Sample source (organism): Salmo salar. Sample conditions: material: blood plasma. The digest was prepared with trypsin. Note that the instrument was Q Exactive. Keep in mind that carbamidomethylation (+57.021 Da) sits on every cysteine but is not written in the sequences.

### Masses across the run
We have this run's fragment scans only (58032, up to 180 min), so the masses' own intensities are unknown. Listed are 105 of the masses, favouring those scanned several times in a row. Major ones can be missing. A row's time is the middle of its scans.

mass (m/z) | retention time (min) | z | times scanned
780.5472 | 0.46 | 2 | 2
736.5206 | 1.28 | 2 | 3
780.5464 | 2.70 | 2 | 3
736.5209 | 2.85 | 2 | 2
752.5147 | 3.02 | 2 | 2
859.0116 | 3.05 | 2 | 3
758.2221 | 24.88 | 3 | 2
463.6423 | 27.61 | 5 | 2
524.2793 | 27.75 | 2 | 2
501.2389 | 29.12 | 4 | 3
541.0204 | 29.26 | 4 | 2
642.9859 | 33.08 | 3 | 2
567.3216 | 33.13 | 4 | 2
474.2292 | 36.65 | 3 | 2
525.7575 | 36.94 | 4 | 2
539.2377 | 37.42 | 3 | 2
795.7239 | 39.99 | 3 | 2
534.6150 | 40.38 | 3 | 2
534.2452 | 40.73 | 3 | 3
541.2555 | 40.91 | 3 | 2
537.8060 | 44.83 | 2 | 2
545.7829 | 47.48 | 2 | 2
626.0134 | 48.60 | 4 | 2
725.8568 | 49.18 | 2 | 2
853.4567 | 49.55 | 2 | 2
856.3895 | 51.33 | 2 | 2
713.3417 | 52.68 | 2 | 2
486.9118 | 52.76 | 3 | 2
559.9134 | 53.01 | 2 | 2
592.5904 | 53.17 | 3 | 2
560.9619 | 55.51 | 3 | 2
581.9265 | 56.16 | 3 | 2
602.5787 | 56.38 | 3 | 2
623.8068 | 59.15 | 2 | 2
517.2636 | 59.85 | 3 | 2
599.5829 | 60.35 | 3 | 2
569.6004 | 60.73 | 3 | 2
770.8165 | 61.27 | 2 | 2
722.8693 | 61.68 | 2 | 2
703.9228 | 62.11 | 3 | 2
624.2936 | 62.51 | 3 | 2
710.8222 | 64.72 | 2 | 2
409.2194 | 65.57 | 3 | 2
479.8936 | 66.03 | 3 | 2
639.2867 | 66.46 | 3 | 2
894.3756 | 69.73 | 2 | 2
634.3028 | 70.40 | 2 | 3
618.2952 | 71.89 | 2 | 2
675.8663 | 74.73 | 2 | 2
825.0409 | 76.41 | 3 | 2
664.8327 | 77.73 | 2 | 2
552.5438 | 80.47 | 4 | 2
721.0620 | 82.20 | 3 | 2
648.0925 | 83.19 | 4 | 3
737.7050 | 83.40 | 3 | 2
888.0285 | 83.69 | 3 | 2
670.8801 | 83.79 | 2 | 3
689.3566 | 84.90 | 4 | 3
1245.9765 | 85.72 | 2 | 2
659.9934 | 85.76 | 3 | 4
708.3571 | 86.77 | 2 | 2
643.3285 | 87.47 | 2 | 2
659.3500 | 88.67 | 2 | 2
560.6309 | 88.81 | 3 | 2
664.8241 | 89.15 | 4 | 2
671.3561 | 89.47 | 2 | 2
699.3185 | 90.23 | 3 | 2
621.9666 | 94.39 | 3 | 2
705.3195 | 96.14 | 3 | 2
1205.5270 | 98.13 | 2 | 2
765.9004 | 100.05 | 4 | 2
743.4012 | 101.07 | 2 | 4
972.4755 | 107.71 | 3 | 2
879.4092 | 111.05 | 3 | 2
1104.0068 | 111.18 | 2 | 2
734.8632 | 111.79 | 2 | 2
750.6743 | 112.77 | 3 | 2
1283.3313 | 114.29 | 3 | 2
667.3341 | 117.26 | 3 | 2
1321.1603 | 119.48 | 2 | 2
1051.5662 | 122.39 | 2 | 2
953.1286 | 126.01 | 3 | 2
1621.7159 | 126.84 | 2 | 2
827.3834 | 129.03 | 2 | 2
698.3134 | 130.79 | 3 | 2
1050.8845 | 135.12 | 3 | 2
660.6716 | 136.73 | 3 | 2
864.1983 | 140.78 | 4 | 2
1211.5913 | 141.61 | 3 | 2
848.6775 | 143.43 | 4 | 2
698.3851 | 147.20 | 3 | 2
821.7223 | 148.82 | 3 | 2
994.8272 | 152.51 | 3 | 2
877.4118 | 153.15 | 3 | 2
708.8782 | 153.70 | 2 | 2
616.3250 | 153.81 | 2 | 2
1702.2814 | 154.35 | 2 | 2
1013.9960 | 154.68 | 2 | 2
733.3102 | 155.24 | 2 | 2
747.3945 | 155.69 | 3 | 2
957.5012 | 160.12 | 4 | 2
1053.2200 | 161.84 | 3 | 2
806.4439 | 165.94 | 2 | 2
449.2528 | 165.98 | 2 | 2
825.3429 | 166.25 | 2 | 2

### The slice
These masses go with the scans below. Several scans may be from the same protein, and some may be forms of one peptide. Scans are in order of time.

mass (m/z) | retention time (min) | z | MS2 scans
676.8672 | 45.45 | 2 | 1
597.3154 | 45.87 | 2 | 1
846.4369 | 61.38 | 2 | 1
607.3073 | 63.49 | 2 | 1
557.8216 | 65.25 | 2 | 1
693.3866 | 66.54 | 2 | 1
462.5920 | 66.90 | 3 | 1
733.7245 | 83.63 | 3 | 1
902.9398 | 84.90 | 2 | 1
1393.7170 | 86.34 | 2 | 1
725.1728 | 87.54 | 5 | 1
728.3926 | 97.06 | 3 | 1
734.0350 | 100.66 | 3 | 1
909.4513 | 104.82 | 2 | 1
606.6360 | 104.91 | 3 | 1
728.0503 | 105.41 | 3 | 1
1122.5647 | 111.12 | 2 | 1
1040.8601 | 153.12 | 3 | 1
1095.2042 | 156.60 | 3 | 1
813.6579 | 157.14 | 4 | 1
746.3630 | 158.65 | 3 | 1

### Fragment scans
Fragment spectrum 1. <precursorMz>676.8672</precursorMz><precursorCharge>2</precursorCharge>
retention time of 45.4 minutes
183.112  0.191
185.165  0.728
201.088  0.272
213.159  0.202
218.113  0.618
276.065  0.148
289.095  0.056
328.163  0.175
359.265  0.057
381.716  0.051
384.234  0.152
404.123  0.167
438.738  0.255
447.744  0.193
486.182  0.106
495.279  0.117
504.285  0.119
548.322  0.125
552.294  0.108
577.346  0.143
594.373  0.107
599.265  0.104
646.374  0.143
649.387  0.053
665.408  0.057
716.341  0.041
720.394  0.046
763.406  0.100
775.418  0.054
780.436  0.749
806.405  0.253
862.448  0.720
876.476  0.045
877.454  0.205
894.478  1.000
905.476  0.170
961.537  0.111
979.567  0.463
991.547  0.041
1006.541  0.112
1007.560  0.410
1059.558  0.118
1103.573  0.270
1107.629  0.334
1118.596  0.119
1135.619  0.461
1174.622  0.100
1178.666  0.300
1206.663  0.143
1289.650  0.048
Identified fragments: {"894.478": "b8", "780.436": "b7", "218.113": "y2", "979.567": "a9", "1135.619": "b10", "1007.560": "b9", "1107.629": "a10", "1178.666": "a11", "201.088": "y2-NH3", "438.738": "b8-H2O++", "877.454": "b8-NH3", "447.744": "b8++", "328.163": "y3-H2O", "384.234": "b3", "577.346": "b5-NH3", "1206.663": "b11", "1118.596": "b10-NH3", "504.285": "b9++", "495.279": "b9-H2O++", "594.373": "b5", "763.406": "b7-NH3", "665.408": "b6", "381.716": "b7-H2O++", "876.476": "b8-H2O"}
Interpretation: QVRPIADNLQAQ (confidence 99%)
Protein: Type-4 ice-structuring protein LS-12 (AFP4, B5XDA4)

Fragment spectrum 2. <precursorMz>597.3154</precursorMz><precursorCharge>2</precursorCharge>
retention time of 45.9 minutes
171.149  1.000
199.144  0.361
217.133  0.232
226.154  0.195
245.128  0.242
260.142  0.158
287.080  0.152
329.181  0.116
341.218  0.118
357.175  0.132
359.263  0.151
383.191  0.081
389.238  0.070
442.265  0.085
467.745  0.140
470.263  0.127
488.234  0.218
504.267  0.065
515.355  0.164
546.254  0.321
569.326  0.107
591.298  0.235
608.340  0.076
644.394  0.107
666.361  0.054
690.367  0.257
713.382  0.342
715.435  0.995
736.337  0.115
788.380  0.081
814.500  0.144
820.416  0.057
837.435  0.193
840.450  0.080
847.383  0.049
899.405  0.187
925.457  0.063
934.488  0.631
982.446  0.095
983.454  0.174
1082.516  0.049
Identified fragments: {"934.488": "y8", "546.254": "internal-PFVSD", "690.367": "b6", "591.298": "y5", "837.435": "y7", "260.142": "b2", "467.745": "y8++", "389.238": "y3", "504.267": "b4", "820.416": "y7-NH3"}
Interpretation: MKPFVSDIEK (confidence 99%)
Protein: Type-4 ice-structuring protein LS-12 (AFP4, B5XDA4)

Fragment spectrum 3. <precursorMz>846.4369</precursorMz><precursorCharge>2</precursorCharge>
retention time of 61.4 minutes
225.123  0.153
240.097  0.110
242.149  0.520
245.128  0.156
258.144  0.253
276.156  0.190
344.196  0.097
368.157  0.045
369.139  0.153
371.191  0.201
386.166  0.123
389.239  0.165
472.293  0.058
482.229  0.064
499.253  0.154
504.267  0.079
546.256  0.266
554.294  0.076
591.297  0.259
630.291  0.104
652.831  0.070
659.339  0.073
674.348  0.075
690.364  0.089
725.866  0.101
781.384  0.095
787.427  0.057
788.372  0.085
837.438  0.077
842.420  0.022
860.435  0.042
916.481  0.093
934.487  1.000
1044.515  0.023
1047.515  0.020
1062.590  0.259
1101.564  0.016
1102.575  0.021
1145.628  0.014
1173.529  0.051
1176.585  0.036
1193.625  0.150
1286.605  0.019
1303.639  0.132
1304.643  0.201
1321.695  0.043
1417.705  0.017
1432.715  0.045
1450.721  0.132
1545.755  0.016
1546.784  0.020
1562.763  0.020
Relative to scan 2, the neutral mass is about 498.24 Da heavier. Shared peaks include that scan's y3, y5, y7 and y8.
Identified fragments: {"934.487": "y8", "242.149": "b2", "546.256": "internal-PFVSD", "591.297": "y5", "1062.590": "y9", "258.144": "y2-H2O", "371.191": "b3", "1304.643": "y11-NH3", "276.156": "y2", "389.239": "y3", "245.128": "internal-PF", "499.253": "b4", "225.123": "b2-NH3", "1193.625": "y10", "1450.721": "y12", "1303.639": "b11", "386.166": "internal-QEQ", "630.291": "b5", "725.866": "y12++", "344.196": "internal-PFV", "781.384": "y13-NH3++", "916.481": "y8-H2O", "690.364": "y6", "504.267": "y4", "837.438": "y7", "659.339": "internal-PFVSDI", "652.831": "y11-NH3++", "482.229": "b4-NH3", "472.293": "internal-KPFV", "368.157": "internal-QEQ-H2O", "1432.715": "y12-H2O", "1321.695": "y11", "1176.585": "y10-NH3", "1102.575": "b9 isotope", "1286.605": "b11-NH3", "1545.755": "b13", "1101.564": "b9"}
Interpretation: IQEQMKPFVSDIEK (confidence 99%)
Protein: Type-4 ice-structuring protein LS-12 (AFP4, B5XDA4)

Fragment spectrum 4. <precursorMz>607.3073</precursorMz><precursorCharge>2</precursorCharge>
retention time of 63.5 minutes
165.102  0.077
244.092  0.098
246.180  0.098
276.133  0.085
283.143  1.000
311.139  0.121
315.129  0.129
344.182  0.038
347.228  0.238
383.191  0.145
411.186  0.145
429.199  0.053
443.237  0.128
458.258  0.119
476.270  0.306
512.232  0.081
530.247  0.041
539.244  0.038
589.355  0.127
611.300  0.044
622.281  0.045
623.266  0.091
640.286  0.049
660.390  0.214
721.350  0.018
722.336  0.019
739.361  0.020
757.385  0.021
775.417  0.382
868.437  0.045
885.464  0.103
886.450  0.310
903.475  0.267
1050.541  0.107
Identified fragments: {"283.143": "a2", "775.417": "y7", "886.450": "y8-NH3", "476.270": "y4", "903.475": "y8", "347.228": "y3", "660.390": "y6", "315.129": "internal-QDA", "443.237": "y8-H2O++", "589.355": "y5", "311.139": "b2", "458.258": "y4-H2O", "1050.541": "y9", "885.464": "y8-H2O", "246.180": "y2", "244.092": "internal-QD", "276.133": "internal-FQ", "429.199": "internal-DAIE", "344.182": "internal-IET"}
Interpretation: YFQDAIETVK (confidence 99%)
Protein: Type-4 ice-structuring protein LS-12 (AFP4, B5XDA4)

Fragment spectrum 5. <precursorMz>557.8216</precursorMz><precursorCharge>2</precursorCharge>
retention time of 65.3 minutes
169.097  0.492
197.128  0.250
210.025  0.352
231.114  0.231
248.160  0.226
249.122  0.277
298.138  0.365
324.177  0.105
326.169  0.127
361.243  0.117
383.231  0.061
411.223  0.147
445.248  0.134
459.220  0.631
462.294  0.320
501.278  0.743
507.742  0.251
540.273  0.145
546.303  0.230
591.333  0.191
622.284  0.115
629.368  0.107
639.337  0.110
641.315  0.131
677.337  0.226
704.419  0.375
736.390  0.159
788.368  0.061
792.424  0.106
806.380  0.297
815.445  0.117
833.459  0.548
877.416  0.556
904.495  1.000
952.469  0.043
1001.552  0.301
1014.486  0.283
Identified fragments: {"904.495": "y8", "501.278": "y9++", "833.459": "y7", "169.097": "internal-PA", "704.419": "y6", "298.138": "internal-PAE", "462.294": "y4", "1001.552": "y9", "248.160": "y2", "591.333": "y5", "736.390": "b7-H2O", "411.223": "b4", "641.315": "internal-PAEIET", "361.243": "y3", "815.445": "y7-H2O", "383.231": "a4"}
Interpretation: IPAEIETLTK (confidence 99%)
Protein: Type-4 ice-structuring protein LS-12 (AFP4, B5XDA4)

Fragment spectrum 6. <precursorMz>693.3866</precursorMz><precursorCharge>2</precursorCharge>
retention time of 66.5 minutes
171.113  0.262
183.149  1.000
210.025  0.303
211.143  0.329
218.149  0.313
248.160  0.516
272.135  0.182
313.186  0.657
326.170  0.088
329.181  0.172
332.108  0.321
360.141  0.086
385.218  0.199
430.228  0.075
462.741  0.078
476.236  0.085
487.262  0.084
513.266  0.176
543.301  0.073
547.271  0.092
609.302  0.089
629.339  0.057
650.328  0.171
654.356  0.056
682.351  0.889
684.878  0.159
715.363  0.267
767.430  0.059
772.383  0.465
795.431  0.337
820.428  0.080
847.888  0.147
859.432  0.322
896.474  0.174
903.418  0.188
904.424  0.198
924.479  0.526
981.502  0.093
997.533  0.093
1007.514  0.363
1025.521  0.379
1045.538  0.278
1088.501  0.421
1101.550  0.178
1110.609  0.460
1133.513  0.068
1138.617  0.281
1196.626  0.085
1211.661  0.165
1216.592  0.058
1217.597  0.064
Identified fragments: {"682.351": "b6", "924.479": "b8", "248.160": "y2", "1110.609": "a10", "1025.521": "b9", "1007.514": "b9-H2O", "795.431": "b7", "1138.617": "b10", "385.218": "b3", "272.135": "b2", "513.266": "b9++", "1211.661": "y11-H2O", "684.878": "parent-NH3++", "997.533": "a9", "326.170": "internal-DIP", "462.741": "b8++", "654.356": "a6"}
Interpretation: RDIPAEIETLTK (confidence 99%)
Protein: Type-4 ice-structuring protein LS-12 (AFP4, B5XDA4)

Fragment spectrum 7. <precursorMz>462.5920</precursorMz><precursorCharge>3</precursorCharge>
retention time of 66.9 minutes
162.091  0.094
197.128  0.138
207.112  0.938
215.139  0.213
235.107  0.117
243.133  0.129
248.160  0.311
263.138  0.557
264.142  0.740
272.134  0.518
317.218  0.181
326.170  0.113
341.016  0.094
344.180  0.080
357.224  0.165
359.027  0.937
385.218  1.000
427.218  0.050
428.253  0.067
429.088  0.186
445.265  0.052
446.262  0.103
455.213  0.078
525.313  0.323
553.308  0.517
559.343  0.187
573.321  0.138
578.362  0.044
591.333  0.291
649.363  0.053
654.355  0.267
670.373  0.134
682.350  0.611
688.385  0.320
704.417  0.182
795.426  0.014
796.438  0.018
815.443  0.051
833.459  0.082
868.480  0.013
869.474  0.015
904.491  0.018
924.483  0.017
The same neutral mass as scan 6, in a different charge state and at about the same time. Shared peaks include scan 6's b2, b3, b6, b7, b8 and y2.
Identified fragments: {"385.218": "b3", "682.350": "b6", "272.134": "b2", "553.308": "b5", "525.313": "a5", "248.160": "y2", "591.333": "y5", "654.355": "a6", "704.417": "y6", "357.224": "a3", "573.321": "y5-H2O", "326.170": "internal-DIP", "833.459": "y7", "344.180": "internal-IET", "445.265": "y4-NH3", "815.443": "y7-H2O", "904.491": "y8", "924.483": "b8", "795.426": "b7"}
Interpretation: RDIPAEIETLTK (confidence 99%)
Protein: Type-4 ice-structuring protein LS-12 (AFP4, B5XDA4)
Likely interfering peptide: SFEIEGLK [z=2] - b2 235.107, y3 317.218, y4 446.262, y5 559.343, y6 688.385

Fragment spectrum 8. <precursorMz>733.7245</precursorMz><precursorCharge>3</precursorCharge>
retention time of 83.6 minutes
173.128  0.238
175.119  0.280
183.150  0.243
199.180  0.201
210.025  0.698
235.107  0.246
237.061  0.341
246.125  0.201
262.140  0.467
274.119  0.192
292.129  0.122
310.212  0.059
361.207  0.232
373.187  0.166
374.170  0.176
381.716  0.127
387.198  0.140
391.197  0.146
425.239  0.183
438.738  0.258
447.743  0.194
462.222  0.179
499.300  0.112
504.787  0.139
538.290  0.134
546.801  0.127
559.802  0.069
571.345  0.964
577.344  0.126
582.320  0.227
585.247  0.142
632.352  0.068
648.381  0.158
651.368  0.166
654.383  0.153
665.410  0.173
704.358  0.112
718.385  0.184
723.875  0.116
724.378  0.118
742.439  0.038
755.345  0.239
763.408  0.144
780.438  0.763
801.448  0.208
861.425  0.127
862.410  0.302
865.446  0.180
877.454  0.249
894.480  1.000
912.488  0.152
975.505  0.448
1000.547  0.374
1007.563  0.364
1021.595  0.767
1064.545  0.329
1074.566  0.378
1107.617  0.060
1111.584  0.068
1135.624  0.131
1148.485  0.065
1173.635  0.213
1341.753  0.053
Relative to scan 1, this peptide measures about 846.43 Da heavier. Shared peaks include that scan's b6, b7, b8, b8++, b9 and b10. Shifted by that mass: that scan's y2 to 1064.545 (y9 here).
Identified fragments: {"894.480": "b8", "571.345": "y5", "780.438": "b7", "262.140": "y2", "975.505": "y8-H2O", "1000.547": "y9-CH4SO", "1007.563": "b9", "1064.545": "y9", "438.738": "b8-H2O++", "877.454": "b8-NH3", "361.207": "y3", "801.448": "y7-CH4SO", "447.743": "b8++", "718.385": "y6", "425.239": "internal-PLVD", "865.446": "y7", "665.410": "b6", "648.381": "b6-NH3", "654.383": "y6-CH4SO", "763.408": "b7-NH3", "1135.624": "b10", "381.716": "b7-H2O++", "577.344": "b5-NH3", "559.802": "b10-NH3++", "310.212": "internal-PLV"}
Interpretation: QVRPIADNLQAQFM[+15.9949]PLVDK (confidence 99%)
Protein: Type-4 ice-structuring protein LS-12 (AFP4, B5XDA4)

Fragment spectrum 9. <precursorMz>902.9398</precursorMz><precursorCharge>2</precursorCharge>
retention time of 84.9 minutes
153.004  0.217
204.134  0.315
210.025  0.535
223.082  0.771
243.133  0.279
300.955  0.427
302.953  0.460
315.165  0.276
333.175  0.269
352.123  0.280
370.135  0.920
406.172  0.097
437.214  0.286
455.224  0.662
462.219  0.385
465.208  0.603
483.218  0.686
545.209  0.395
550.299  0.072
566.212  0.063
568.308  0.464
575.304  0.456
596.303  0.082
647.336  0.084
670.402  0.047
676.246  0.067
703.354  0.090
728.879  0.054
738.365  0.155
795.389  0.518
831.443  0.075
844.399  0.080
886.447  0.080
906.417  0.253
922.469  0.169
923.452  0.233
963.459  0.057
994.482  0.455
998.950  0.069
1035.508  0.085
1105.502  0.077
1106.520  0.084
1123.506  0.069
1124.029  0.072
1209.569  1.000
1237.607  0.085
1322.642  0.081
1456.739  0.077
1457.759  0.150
Identified fragments: {"1209.569": "y11", "370.135": "b3", "223.082": "b2-H2O", "483.218": "b4", "455.224": "a4", "465.208": "b4-H2O", "795.389": "y7", "568.308": "a5", "575.304": "y5", "994.482": "y9", "462.219": "y4", "204.134": "y2", "352.123": "b3-H2O", "243.133": "internal-EL", "315.165": "y3-H2O", "333.175": "y3", "906.417": "y8-NH3", "923.452": "y8", "738.365": "y6", "596.303": "b5"}
Interpretation: SH[+15.9949]ELISQAQGYLEEGK (confidence 75%)
Protein: Type-4 ice-structuring protein LS-12 (AFP4, B5XDA4), if the peptide is right

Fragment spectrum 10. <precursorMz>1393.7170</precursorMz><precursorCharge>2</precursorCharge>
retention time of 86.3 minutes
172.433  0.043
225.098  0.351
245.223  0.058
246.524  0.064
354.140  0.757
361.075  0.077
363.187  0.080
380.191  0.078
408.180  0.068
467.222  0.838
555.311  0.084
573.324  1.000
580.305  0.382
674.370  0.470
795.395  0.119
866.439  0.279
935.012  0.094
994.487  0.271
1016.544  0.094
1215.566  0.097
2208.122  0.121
Identified fragments: {"573.324": "y5", "467.222": "b4", "354.140": "b3", "674.370": "y6", "580.305": "b5", "225.098": "b2", "866.439": "b8", "994.487": "b9", "795.395": "b7", "1016.544": "y9", "555.311": "y5-H2O", "363.187": "y3", "380.191": "internal-HEL"}
Interpretation: SHELISQAQGYLEEGKTQITPLTDK (confidence 90%)
Protein: Type-4 ice-structuring protein LS-12 (AFP4, B5XDA4)

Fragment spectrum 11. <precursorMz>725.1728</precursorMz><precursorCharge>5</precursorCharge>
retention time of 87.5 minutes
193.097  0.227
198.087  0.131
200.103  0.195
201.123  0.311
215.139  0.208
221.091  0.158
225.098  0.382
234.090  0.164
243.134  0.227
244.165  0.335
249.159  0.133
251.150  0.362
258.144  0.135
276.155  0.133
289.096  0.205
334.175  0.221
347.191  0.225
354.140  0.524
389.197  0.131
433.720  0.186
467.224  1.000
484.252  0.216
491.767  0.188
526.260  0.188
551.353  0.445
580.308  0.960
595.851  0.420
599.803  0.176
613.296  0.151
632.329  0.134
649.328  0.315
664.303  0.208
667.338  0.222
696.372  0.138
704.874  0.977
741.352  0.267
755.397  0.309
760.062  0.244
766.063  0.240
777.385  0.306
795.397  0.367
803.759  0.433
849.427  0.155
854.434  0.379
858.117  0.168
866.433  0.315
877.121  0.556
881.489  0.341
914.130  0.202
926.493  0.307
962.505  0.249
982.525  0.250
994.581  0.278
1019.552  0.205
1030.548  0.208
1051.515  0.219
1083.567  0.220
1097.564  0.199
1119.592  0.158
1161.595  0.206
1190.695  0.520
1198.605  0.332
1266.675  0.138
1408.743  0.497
Compared with scan 10, the neutral mass is about 835.41 Da heavier. The peaks in common include that scan's b2, b3, b4, b5, b7 and b8. Moved by the same mass: scan 10's y3 to 1198.605 (y10 here), y5 to 1408.743 (y12 here).
Identified fragments: {"467.224": "b4", "704.874": "y12++", "580.308": "b5", "354.140": "b3", "1408.743": "y12", "225.098": "b2", "854.434": "y7", "795.397": "b7", "1198.605": "y10", "649.328": "b6-H2O", "866.433": "b8", "201.123": "internal-IS", "755.397": "y13++", "926.493": "y16++", "777.385": "b7-H2O", "741.352": "y6", "982.525": "y8", "243.134": "internal-EL", "193.097": "internal-GY-CO", "347.191": "y3", "667.338": "b6", "334.175": "b6++", "1083.567": "y19++", "1051.515": "b10", "484.252": "y4", "215.139": "internal-IT", "1097.564": "y9", "200.103": "internal-QA", "526.260": "b10++", "491.767": "y8++", "433.720": "b8++", "599.803": "y10++", "221.091": "internal-GY", "613.296": "y5", "258.144": "y2-H2O", "276.155": "y2", "389.197": "b7-H2O++"}
Interpretation: SHELISQAQGYLEEGKTQITPLTDKIQEHAEK (confidence 99%)
Protein: Type-4 ice-structuring protein LS-12 (AFP4, B5XDA4)

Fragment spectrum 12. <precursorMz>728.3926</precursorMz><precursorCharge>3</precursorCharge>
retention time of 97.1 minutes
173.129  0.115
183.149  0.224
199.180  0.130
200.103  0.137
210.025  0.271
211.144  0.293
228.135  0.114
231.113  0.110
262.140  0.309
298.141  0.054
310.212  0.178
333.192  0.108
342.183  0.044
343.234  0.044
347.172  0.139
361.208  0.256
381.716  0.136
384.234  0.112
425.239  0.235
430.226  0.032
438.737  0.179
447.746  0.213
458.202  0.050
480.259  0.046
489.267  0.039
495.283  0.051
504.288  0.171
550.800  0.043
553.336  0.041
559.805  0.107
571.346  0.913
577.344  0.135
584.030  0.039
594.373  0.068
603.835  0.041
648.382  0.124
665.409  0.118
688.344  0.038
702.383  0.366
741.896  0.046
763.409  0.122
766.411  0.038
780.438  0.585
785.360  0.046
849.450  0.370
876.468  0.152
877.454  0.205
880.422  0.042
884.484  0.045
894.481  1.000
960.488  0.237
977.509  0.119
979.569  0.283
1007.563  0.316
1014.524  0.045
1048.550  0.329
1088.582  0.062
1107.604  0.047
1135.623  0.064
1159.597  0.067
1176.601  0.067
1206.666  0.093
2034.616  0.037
Compared with scan 8, this peptide measures about 16.00 Da lighter. Shared peaks include scan 8's b7, b8, b8++, b9, b10, y2, y3 and y5. Moved by the same mass: that scan's y6 to 702.383, y7 to 849.450, y9 to 1048.550.
Identified fragments: {"894.481": "b8", "571.346": "y5", "780.438": "b7", "849.450": "y7", "702.383": "y6", "1048.550": "y9", "1007.563": "b9", "262.140": "y2", "211.144": "internal-PI", "979.569": "a9", "361.208": "y3", "960.488": "y8-NH3", "425.239": "internal-PLVD", "183.149": "internal-PI-CO", "447.746": "b8++", "877.454": "b8-NH3", "438.737": "b8-H2O++", "310.212": "internal-PLV", "504.288": "b9++", "876.468": "b8-H2O", "347.172": "internal-AQF", "200.103": "internal-QA", "381.716": "b7-H2O++", "577.344": "b5-NH3", "648.382": "b6-NH3", "763.409": "b7-NH3", "977.509": "y8", "665.409": "b6", "228.135": "b2", "384.234": "b3", "559.805": "b10-NH3++", "1206.666": "b11", "594.373": "b5", "1176.601": "y10", "1159.597": "y10-NH3", "1135.623": "b10", "495.283": "b9-H2O++", "480.259": "y8-H2O++", "342.183": "internal-MPL", "553.336": "y5-H2O", "603.835": "b11++", "489.267": "y8++"}
Interpretation: QVRPIADNLQAQFMPLVDK (confidence 99%)
Protein: Type-4 ice-structuring protein LS-12 (AFP4, B5XDA4)

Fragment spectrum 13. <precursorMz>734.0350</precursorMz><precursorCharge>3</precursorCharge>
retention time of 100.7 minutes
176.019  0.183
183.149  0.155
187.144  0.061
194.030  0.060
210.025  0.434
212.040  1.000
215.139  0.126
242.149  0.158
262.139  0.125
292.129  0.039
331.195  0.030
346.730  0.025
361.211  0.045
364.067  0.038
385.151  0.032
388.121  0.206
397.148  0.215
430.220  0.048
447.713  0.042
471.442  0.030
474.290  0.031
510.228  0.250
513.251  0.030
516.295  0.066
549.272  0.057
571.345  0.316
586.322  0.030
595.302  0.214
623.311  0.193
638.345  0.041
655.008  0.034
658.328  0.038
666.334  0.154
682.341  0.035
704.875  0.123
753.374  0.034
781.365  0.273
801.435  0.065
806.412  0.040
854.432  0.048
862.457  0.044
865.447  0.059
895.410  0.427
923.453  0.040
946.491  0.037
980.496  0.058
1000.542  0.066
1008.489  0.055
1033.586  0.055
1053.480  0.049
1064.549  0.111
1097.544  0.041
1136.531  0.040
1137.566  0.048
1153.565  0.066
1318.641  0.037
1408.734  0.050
Identified fragments: {"895.410": "b8", "571.345": "y5", "781.365": "b7", "595.302": "b5", "666.334": "b6", "262.139": "y2", "1064.549": "y9", "1000.542": "y9-CH4SO", "865.447": "y7", "980.496": "a9", "1008.489": "b9", "361.211": "y3", "638.345": "a6", "753.374": "a7", "474.290": "y4"}
Interpretation: [-17.0265]-QVRPMADNLQAQFM[+15.9949]PLVDK (confidence 99%)
Protein: a variant or close relative of Type-4 ice-structuring protein LS-12 (AFP4, B5XDA4)

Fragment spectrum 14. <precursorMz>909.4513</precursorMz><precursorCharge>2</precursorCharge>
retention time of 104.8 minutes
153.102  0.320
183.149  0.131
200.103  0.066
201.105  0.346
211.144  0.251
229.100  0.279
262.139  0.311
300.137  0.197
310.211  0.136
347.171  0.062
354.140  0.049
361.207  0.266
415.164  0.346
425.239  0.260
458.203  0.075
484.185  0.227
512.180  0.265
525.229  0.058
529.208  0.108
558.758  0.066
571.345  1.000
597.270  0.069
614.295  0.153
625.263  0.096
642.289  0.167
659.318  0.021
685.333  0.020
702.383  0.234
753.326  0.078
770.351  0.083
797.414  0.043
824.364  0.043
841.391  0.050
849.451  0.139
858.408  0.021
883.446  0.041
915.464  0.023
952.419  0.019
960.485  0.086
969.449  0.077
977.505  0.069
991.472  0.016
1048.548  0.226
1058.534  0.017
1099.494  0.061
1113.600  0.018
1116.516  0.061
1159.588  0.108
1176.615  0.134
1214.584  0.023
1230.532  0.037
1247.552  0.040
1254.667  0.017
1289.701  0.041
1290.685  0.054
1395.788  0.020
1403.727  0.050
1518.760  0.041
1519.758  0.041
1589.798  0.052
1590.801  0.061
Compared with scan 13, the neutral mass is about 382.20 Da lighter. The peaks in common include scan 13's y2, y3 and y5.
Identified fragments: {"571.345": "y5", "201.105": "a2", "415.164": "b4", "262.139": "y2", "229.100": "b2", "361.207": "y3", "512.180": "b5-NH3", "425.239": "internal-PLVD", "211.144": "internal-PL", "702.383": "y6", "1048.548": "y9", "300.137": "b3", "642.289": "b6", "614.295": "a6", "849.451": "y7", "310.211": "internal-PLV", "1176.615": "y10", "183.149": "internal-PL-CO", "529.208": "b5", "1159.588": "y10-NH3", "625.263": "b6-NH3", "960.485": "y8-NH3", "770.351": "b7", "753.326": "b7-NH3", "969.449": "b9", "977.505": "y8", "200.103": "internal-QA", "347.171": "internal-AQF", "1590.801": "y14 isotope", "1099.494": "b10-NH3", "1116.516": "b10", "1589.798": "y14", "841.391": "b8", "1403.727": "y12", "824.364": "b8-NH3", "1289.701": "y11", "1519.758": "y13 isotope", "1518.760": "y13", "1247.552": "b11", "1230.532": "b11-NH3", "952.419": "b9-NH3"}
Interpretation: PMADNLQAQFMPLVDK (confidence 99%)
Protein: a variant or close relative of Type-4 ice-structuring protein LS-12 (AFP4, B5XDA4)

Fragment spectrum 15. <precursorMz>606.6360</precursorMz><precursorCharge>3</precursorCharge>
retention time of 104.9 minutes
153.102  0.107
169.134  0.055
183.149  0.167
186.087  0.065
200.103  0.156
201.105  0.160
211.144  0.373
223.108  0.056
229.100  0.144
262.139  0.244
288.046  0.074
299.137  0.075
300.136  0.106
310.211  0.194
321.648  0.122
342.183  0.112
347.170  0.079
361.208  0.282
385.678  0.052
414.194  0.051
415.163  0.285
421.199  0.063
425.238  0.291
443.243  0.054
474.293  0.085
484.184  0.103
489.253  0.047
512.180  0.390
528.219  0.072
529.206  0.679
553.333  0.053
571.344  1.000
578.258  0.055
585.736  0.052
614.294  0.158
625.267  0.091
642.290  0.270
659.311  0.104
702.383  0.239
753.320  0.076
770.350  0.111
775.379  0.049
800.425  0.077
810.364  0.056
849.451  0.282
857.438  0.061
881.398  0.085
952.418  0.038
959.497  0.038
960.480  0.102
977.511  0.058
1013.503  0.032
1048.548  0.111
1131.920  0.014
Same neutral mass as scan 14, at another charge and at about the same time. Recurring here: that scan's b7, y2, y3, y5, y6, y7, y8 and y9.
Identified fragments: {"571.344": "y5", "529.206": "b5", "512.180": "b5-NH3", "211.144": "internal-PL", "425.238": "internal-PLVD", "415.163": "b4", "361.208": "y3", "849.451": "y7", "642.290": "b6", "262.139": "y2", "702.383": "y6", "310.211": "internal-PLV", "183.149": "internal-PL-CO", "201.105": "a2", "614.294": "a6", "200.103": "internal-QA", "229.100": "b2", "342.183": "internal-MPL", "1048.548": "y9", "770.350": "b7", "300.136": "b3", "960.480": "y8-NH3", "625.267": "b6-NH3", "474.293": "y4", "347.170": "internal-AQF", "753.320": "b7-NH3", "977.511": "y8", "553.333": "y5-H2O", "414.194": "internal-ADNL", "489.253": "internal-FMPL", "959.497": "y8-H2O", "952.418": "b9-NH3"}
Interpretation: PMADNLQAQFMPLVDK (confidence 99%)
Protein: a variant or close relative of Type-4 ice-structuring protein LS-12 (AFP4, B5XDA4)

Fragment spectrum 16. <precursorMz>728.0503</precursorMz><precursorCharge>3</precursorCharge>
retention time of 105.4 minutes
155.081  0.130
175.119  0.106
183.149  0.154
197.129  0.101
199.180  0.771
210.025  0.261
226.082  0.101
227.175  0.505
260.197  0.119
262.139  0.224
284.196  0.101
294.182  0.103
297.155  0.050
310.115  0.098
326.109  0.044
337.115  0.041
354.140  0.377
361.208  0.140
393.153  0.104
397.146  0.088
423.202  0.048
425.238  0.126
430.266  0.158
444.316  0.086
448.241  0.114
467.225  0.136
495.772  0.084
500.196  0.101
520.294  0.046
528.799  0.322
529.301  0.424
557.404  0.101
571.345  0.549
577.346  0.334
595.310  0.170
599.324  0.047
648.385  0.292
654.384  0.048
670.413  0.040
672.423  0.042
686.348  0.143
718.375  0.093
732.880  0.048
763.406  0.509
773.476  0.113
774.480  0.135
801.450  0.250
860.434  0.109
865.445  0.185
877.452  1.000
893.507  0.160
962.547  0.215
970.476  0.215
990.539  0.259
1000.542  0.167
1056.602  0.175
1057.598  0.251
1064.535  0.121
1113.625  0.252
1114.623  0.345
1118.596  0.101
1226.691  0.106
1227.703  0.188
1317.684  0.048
Relative to scan 8, this peptide measures about 17.02 Da lighter. The peaks in common include scan 8's y2, y3, y5, y6, y7 and y9. Shifted by that mass: that scan's b6 to 648.385, b7 to 763.406, b8 to 877.452, b9 to 990.539, b10 to 1118.596.
Identified fragments: {"877.452": "b8", "571.345": "y5", "763.406": "b7", "577.346": "b5", "648.385": "b6", "990.539": "b9", "801.450": "y7-CH4SO", "262.139": "y2", "865.445": "y7", "595.310": "b11++", "1000.542": "y9-CH4SO", "361.208": "y3", "425.238": "internal-PLVD", "1064.535": "y9", "860.434": "b8-NH3", "1118.596": "b10", "718.375": "y6", "495.772": "b9++", "732.880": "b13++", "654.384": "y6-CH4SO", "1317.684": "b12"}
Interpretation: [-17.0265]-QVRPIADNLQAQFM[+15.9949]PLVDK (confidence 99%)
Protein: Type-4 ice-structuring protein LS-12 (AFP4, B5XDA4)

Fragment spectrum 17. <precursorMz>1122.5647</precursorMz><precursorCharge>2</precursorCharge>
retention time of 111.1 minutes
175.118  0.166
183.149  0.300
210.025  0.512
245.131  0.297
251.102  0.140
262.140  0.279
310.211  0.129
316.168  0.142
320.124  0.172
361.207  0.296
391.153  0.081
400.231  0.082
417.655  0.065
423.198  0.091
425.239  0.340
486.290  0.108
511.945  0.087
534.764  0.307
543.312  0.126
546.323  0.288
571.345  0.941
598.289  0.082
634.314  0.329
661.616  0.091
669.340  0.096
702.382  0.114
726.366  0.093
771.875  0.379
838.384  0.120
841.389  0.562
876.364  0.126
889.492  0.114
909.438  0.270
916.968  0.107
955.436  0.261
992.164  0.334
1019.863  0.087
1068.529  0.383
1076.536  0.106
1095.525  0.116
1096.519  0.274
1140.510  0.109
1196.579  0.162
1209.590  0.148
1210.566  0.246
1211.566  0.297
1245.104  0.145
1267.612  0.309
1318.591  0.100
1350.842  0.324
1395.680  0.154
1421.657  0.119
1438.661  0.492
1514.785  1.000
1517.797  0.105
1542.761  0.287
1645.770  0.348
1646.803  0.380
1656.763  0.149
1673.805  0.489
Relative to scan 14, the neutral mass is about 426.23 Da heavier. Recurring here: that scan's y2, y3, y5 and y6. Moved by the same mass: that scan's b3 to 726.366 (b6 here), b4 to 841.389 (b7 here), b5 to 955.436 (b8 here), b6 to 1068.529 (b9 here), b7 to 1196.579 (b10 here).
Identified fragments: {"571.345": "y5", "841.389": "b7", "1673.805": "b14", "1068.529": "b9", "771.875": "b13++", "425.239": "internal-PLVD", "634.314": "b11++", "1267.612": "b11", "534.764": "b9++", "361.207": "y3", "1542.761": "b13", "262.140": "y2", "909.438": "y16++", "955.436": "b8", "1196.579": "b10", "1395.680": "b12", "1656.763": "b14-NH3", "310.211": "internal-PLV", "702.382": "y6", "726.366": "b6"}
Interpretation: [+43.0058]-QVRPMADNLQAQFMPLVDK (confidence 75%)
Protein: a variant or close relative of Type-4 ice-structuring protein LS-12 (AFP4, B5XDA4), if the peptide is right

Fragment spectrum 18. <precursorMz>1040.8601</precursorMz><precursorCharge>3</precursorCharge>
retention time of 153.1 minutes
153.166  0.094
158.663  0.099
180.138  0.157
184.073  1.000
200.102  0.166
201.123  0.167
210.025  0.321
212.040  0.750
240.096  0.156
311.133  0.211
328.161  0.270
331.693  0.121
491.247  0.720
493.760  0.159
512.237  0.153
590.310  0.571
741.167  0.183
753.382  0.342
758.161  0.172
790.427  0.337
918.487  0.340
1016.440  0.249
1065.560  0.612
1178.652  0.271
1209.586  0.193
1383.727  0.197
Identified fragments: {"491.247": "y4", "1065.560": "y9", "590.310": "y5", "918.487": "y8", "790.427": "y7", "1178.652": "y10", "328.161": "b3", "311.133": "b3-NH3", "201.123": "internal-TV", "200.102": "b2", "512.237": "internal-PLADD"}
Interpretation: QAQFKPLADDLQAQMEQLFQTVVDQTK (confidence 90%)
Protein: Type-4 ice-structuring protein LS-12 (AFP4, B5XDA4)

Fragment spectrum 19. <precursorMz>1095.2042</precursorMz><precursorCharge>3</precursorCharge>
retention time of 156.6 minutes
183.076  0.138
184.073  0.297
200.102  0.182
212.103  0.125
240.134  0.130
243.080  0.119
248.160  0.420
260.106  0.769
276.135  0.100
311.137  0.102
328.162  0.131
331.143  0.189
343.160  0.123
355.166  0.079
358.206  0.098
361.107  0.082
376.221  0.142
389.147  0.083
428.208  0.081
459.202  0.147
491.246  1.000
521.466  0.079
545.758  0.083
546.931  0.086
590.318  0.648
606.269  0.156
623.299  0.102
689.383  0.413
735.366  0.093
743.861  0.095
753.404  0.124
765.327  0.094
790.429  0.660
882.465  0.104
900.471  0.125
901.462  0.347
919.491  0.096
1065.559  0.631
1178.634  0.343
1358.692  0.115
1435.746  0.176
Against scan 18, the neutral mass is about 163.03 Da heavier. Recurring here: scan 18's y4, y5, y7, y9 and y10.
Identified fragments: {"491.246": "y4", "260.106": "b2", "790.429": "y7", "590.318": "y5", "1065.559": "y9", "248.160": "y2", "689.383": "y6", "901.462": "y8-NH3", "1178.634": "y10", "331.143": "b3", "200.102": "internal-QA", "1435.746": "y12", "606.269": "b5", "459.202": "b4", "376.221": "y3", "328.162": "internal-QAQ", "900.471": "y8-H2O", "343.160": "internal-VDQ", "243.080": "b2-NH3", "276.135": "internal-QF", "358.206": "y3-H2O"}
Interpretation: MQAQFKP[+15.9949]LADDLQAQM[+15.9949]EQLFQTVVDQTK (confidence 90%)
Protein: Type-4 ice-structuring protein LS-12 (AFP4, B5XDA4)

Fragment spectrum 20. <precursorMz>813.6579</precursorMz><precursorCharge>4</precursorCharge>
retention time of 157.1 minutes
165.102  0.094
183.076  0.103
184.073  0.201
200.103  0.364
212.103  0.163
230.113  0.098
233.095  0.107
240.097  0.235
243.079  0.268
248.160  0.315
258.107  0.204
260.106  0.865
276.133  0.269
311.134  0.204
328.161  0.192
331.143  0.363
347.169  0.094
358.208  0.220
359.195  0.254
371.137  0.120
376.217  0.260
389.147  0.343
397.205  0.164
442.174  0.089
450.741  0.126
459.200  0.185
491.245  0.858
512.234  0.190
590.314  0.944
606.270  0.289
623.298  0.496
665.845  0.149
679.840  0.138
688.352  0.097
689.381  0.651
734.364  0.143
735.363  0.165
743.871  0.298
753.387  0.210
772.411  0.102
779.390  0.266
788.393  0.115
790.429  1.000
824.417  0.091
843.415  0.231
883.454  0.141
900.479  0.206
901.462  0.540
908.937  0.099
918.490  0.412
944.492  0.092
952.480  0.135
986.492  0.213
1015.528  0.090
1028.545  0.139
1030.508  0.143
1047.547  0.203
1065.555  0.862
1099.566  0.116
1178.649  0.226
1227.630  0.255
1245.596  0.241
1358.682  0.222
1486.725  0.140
Relative to scan 19, the neutral mass is about 31.99 Da lighter. Recurring here: that scan's y2, y3, y4, y5, y6, y7, y9 and y10.
Identified fragments: {"790.429": "y7", "590.314": "y5", "260.106": "b2", "1065.555": "y9", "491.245": "y4", "689.381": "y6", "901.462": "y8-NH3", "623.298": "b11++", "918.490": "y8", "200.103": "internal-QA", "331.143": "b3", "389.147": "internal-QME", "248.160": "y2", "743.871": "b13++", "606.270": "b5", "276.133": "internal-QF", "243.079": "b2-NH3", "779.390": "b14++", "376.217": "y3", "359.195": "y3-NH3", "1245.596": "b11", "240.097": "internal-EQ-H2O", "843.415": "b15++", "1178.649": "y10", "1358.682": "b12", "358.208": "y3-H2O", "900.479": "y8-H2O", "258.107": "internal-EQ", "1047.547": "y9-H2O", "328.161": "internal-QAQ", "512.234": "internal-PLADD", "459.200": "b4", "735.363": "b13-NH3++", "397.205": "internal-PLAD", "212.103": "internal-QT-H2O", "734.364": "b6", "1486.725": "b13", "679.840": "b12++", "450.741": "y8-H2O++", "371.137": "internal-QME-H2O", "772.411": "y7-H2O", "908.937": "b16++", "230.113": "internal-QT", "347.169": "internal-AQF", "944.492": "b8", "1015.528": "b9", "442.174": "b4-NH3"}
Interpretation: MQAQFKPLADDLQAQMEQLFQTVVDQTK (confidence 99%)
Protein: Type-4 ice-structuring protein LS-12 (AFP4, B5XDA4)

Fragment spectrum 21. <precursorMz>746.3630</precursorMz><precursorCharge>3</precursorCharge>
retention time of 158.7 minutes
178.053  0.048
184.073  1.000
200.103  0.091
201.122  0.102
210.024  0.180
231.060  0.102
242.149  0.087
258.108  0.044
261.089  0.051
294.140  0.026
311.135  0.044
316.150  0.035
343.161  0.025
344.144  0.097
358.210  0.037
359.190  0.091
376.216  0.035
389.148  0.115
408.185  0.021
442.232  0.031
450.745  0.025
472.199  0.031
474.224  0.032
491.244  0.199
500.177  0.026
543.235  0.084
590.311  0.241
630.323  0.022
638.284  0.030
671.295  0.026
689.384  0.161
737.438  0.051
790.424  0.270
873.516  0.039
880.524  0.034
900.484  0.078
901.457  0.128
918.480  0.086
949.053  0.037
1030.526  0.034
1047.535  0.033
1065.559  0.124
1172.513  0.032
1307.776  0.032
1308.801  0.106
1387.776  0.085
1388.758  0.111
Relative to scan 18, this peptide measures about 883.49 Da lighter. The peaks in common include that scan's y4, y5, y7, y8 and y9.
Identified fragments: {"790.424": "y7", "590.311": "y5", "491.244": "y4", "689.384": "y6", "901.457": "y8-NH3", "1065.559": "y9", "389.148": "internal-QME", "231.060": "b2", "201.122": "internal-TV", "344.144": "b3", "200.103": "internal-QA", "359.190": "y3-NH3", "242.149": "internal-LQ", "918.480": "y8", "543.235": "b5", "900.484": "y8-H2O", "261.089": "internal-ME", "258.108": "internal-EQ", "358.210": "y3-H2O", "376.216": "y3", "316.150": "a3", "1047.535": "y9-H2O", "1172.513": "b10", "474.224": "y4-NH3", "472.199": "b4", "671.295": "b6", "343.161": "internal-VDQ", "450.745": "y8-H2O++"}
Interpretation: DDLQAQMEQLFQTVVDQTK (confidence 99%)
Protein: Type-4 ice-structuring protein LS-12 (AFP4, B5XDA4)

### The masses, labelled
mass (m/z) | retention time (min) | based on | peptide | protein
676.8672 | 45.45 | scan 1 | QVRPIADNLQAQ | AFP4
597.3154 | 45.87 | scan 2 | MKPFVSDIEK | AFP4
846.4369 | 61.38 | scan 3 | IQEQMKPFVSDIEK | AFP4
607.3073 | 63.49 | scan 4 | YFQDAIETVK | AFP4
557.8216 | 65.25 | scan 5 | IPAEIETLTK | AFP4
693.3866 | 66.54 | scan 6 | RDIPAEIETLTK | AFP4
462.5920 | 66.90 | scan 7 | RDIPAEIETLTK | AFP4
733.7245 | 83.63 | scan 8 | QVRPIADNLQAQFM[+15.9949]PLVDK | AFP4
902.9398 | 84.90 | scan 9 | SH[+15.9949]ELISQAQGYLEEGK (uncertain) | AFP4, if the peptide is right
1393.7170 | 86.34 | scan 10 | SHELISQAQGYLEEGKTQITPLTDK | AFP4
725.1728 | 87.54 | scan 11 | SHELISQAQGYLEEGKTQITPLTDKIQEHAEK | AFP4
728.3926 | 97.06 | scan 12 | QVRPIADNLQAQFMPLVDK | AFP4
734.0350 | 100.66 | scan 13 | [-17.0265]-QVRPMADNLQAQFM[+15.9949]PLVDK | a variant or close relative of AFP4
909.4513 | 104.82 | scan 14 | PMADNLQAQFMPLVDK | a variant or close relative of AFP4
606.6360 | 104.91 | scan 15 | PMADNLQAQFMPLVDK | a variant or close relative of AFP4
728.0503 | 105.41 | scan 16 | [-17.0265]-QVRPIADNLQAQFM[+15.9949]PLVDK | AFP4
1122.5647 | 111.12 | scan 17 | [+43.0058]-QVRPMADNLQAQFMPLVDK (uncertain) | a variant or close relative of AFP4, if the peptide is right
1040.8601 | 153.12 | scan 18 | QAQFKPLADDLQAQMEQLFQTVVDQTK | AFP4
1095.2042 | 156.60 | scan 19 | MQAQFKP[+15.9949]LADDLQAQM[+15.9949]EQLFQTVVDQTK | AFP4
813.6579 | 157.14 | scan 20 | MQAQFKPLADDLQAQMEQLFQTVVDQTK | AFP4
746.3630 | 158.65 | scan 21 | DDLQAQMEQLFQTVVDQTK | AFP4

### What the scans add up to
- Scans 1, 2, 3, 4, 5, 6, 7, 8, 10, 11, 12, 13, 14, 15, 16, 18, 19, 20 and 21: 14 peptides of Type-4 ice-structuring protein LS-12 (AFP4, B5XDA4) or of its close relatives. Scans 9 and 17 may belong here too.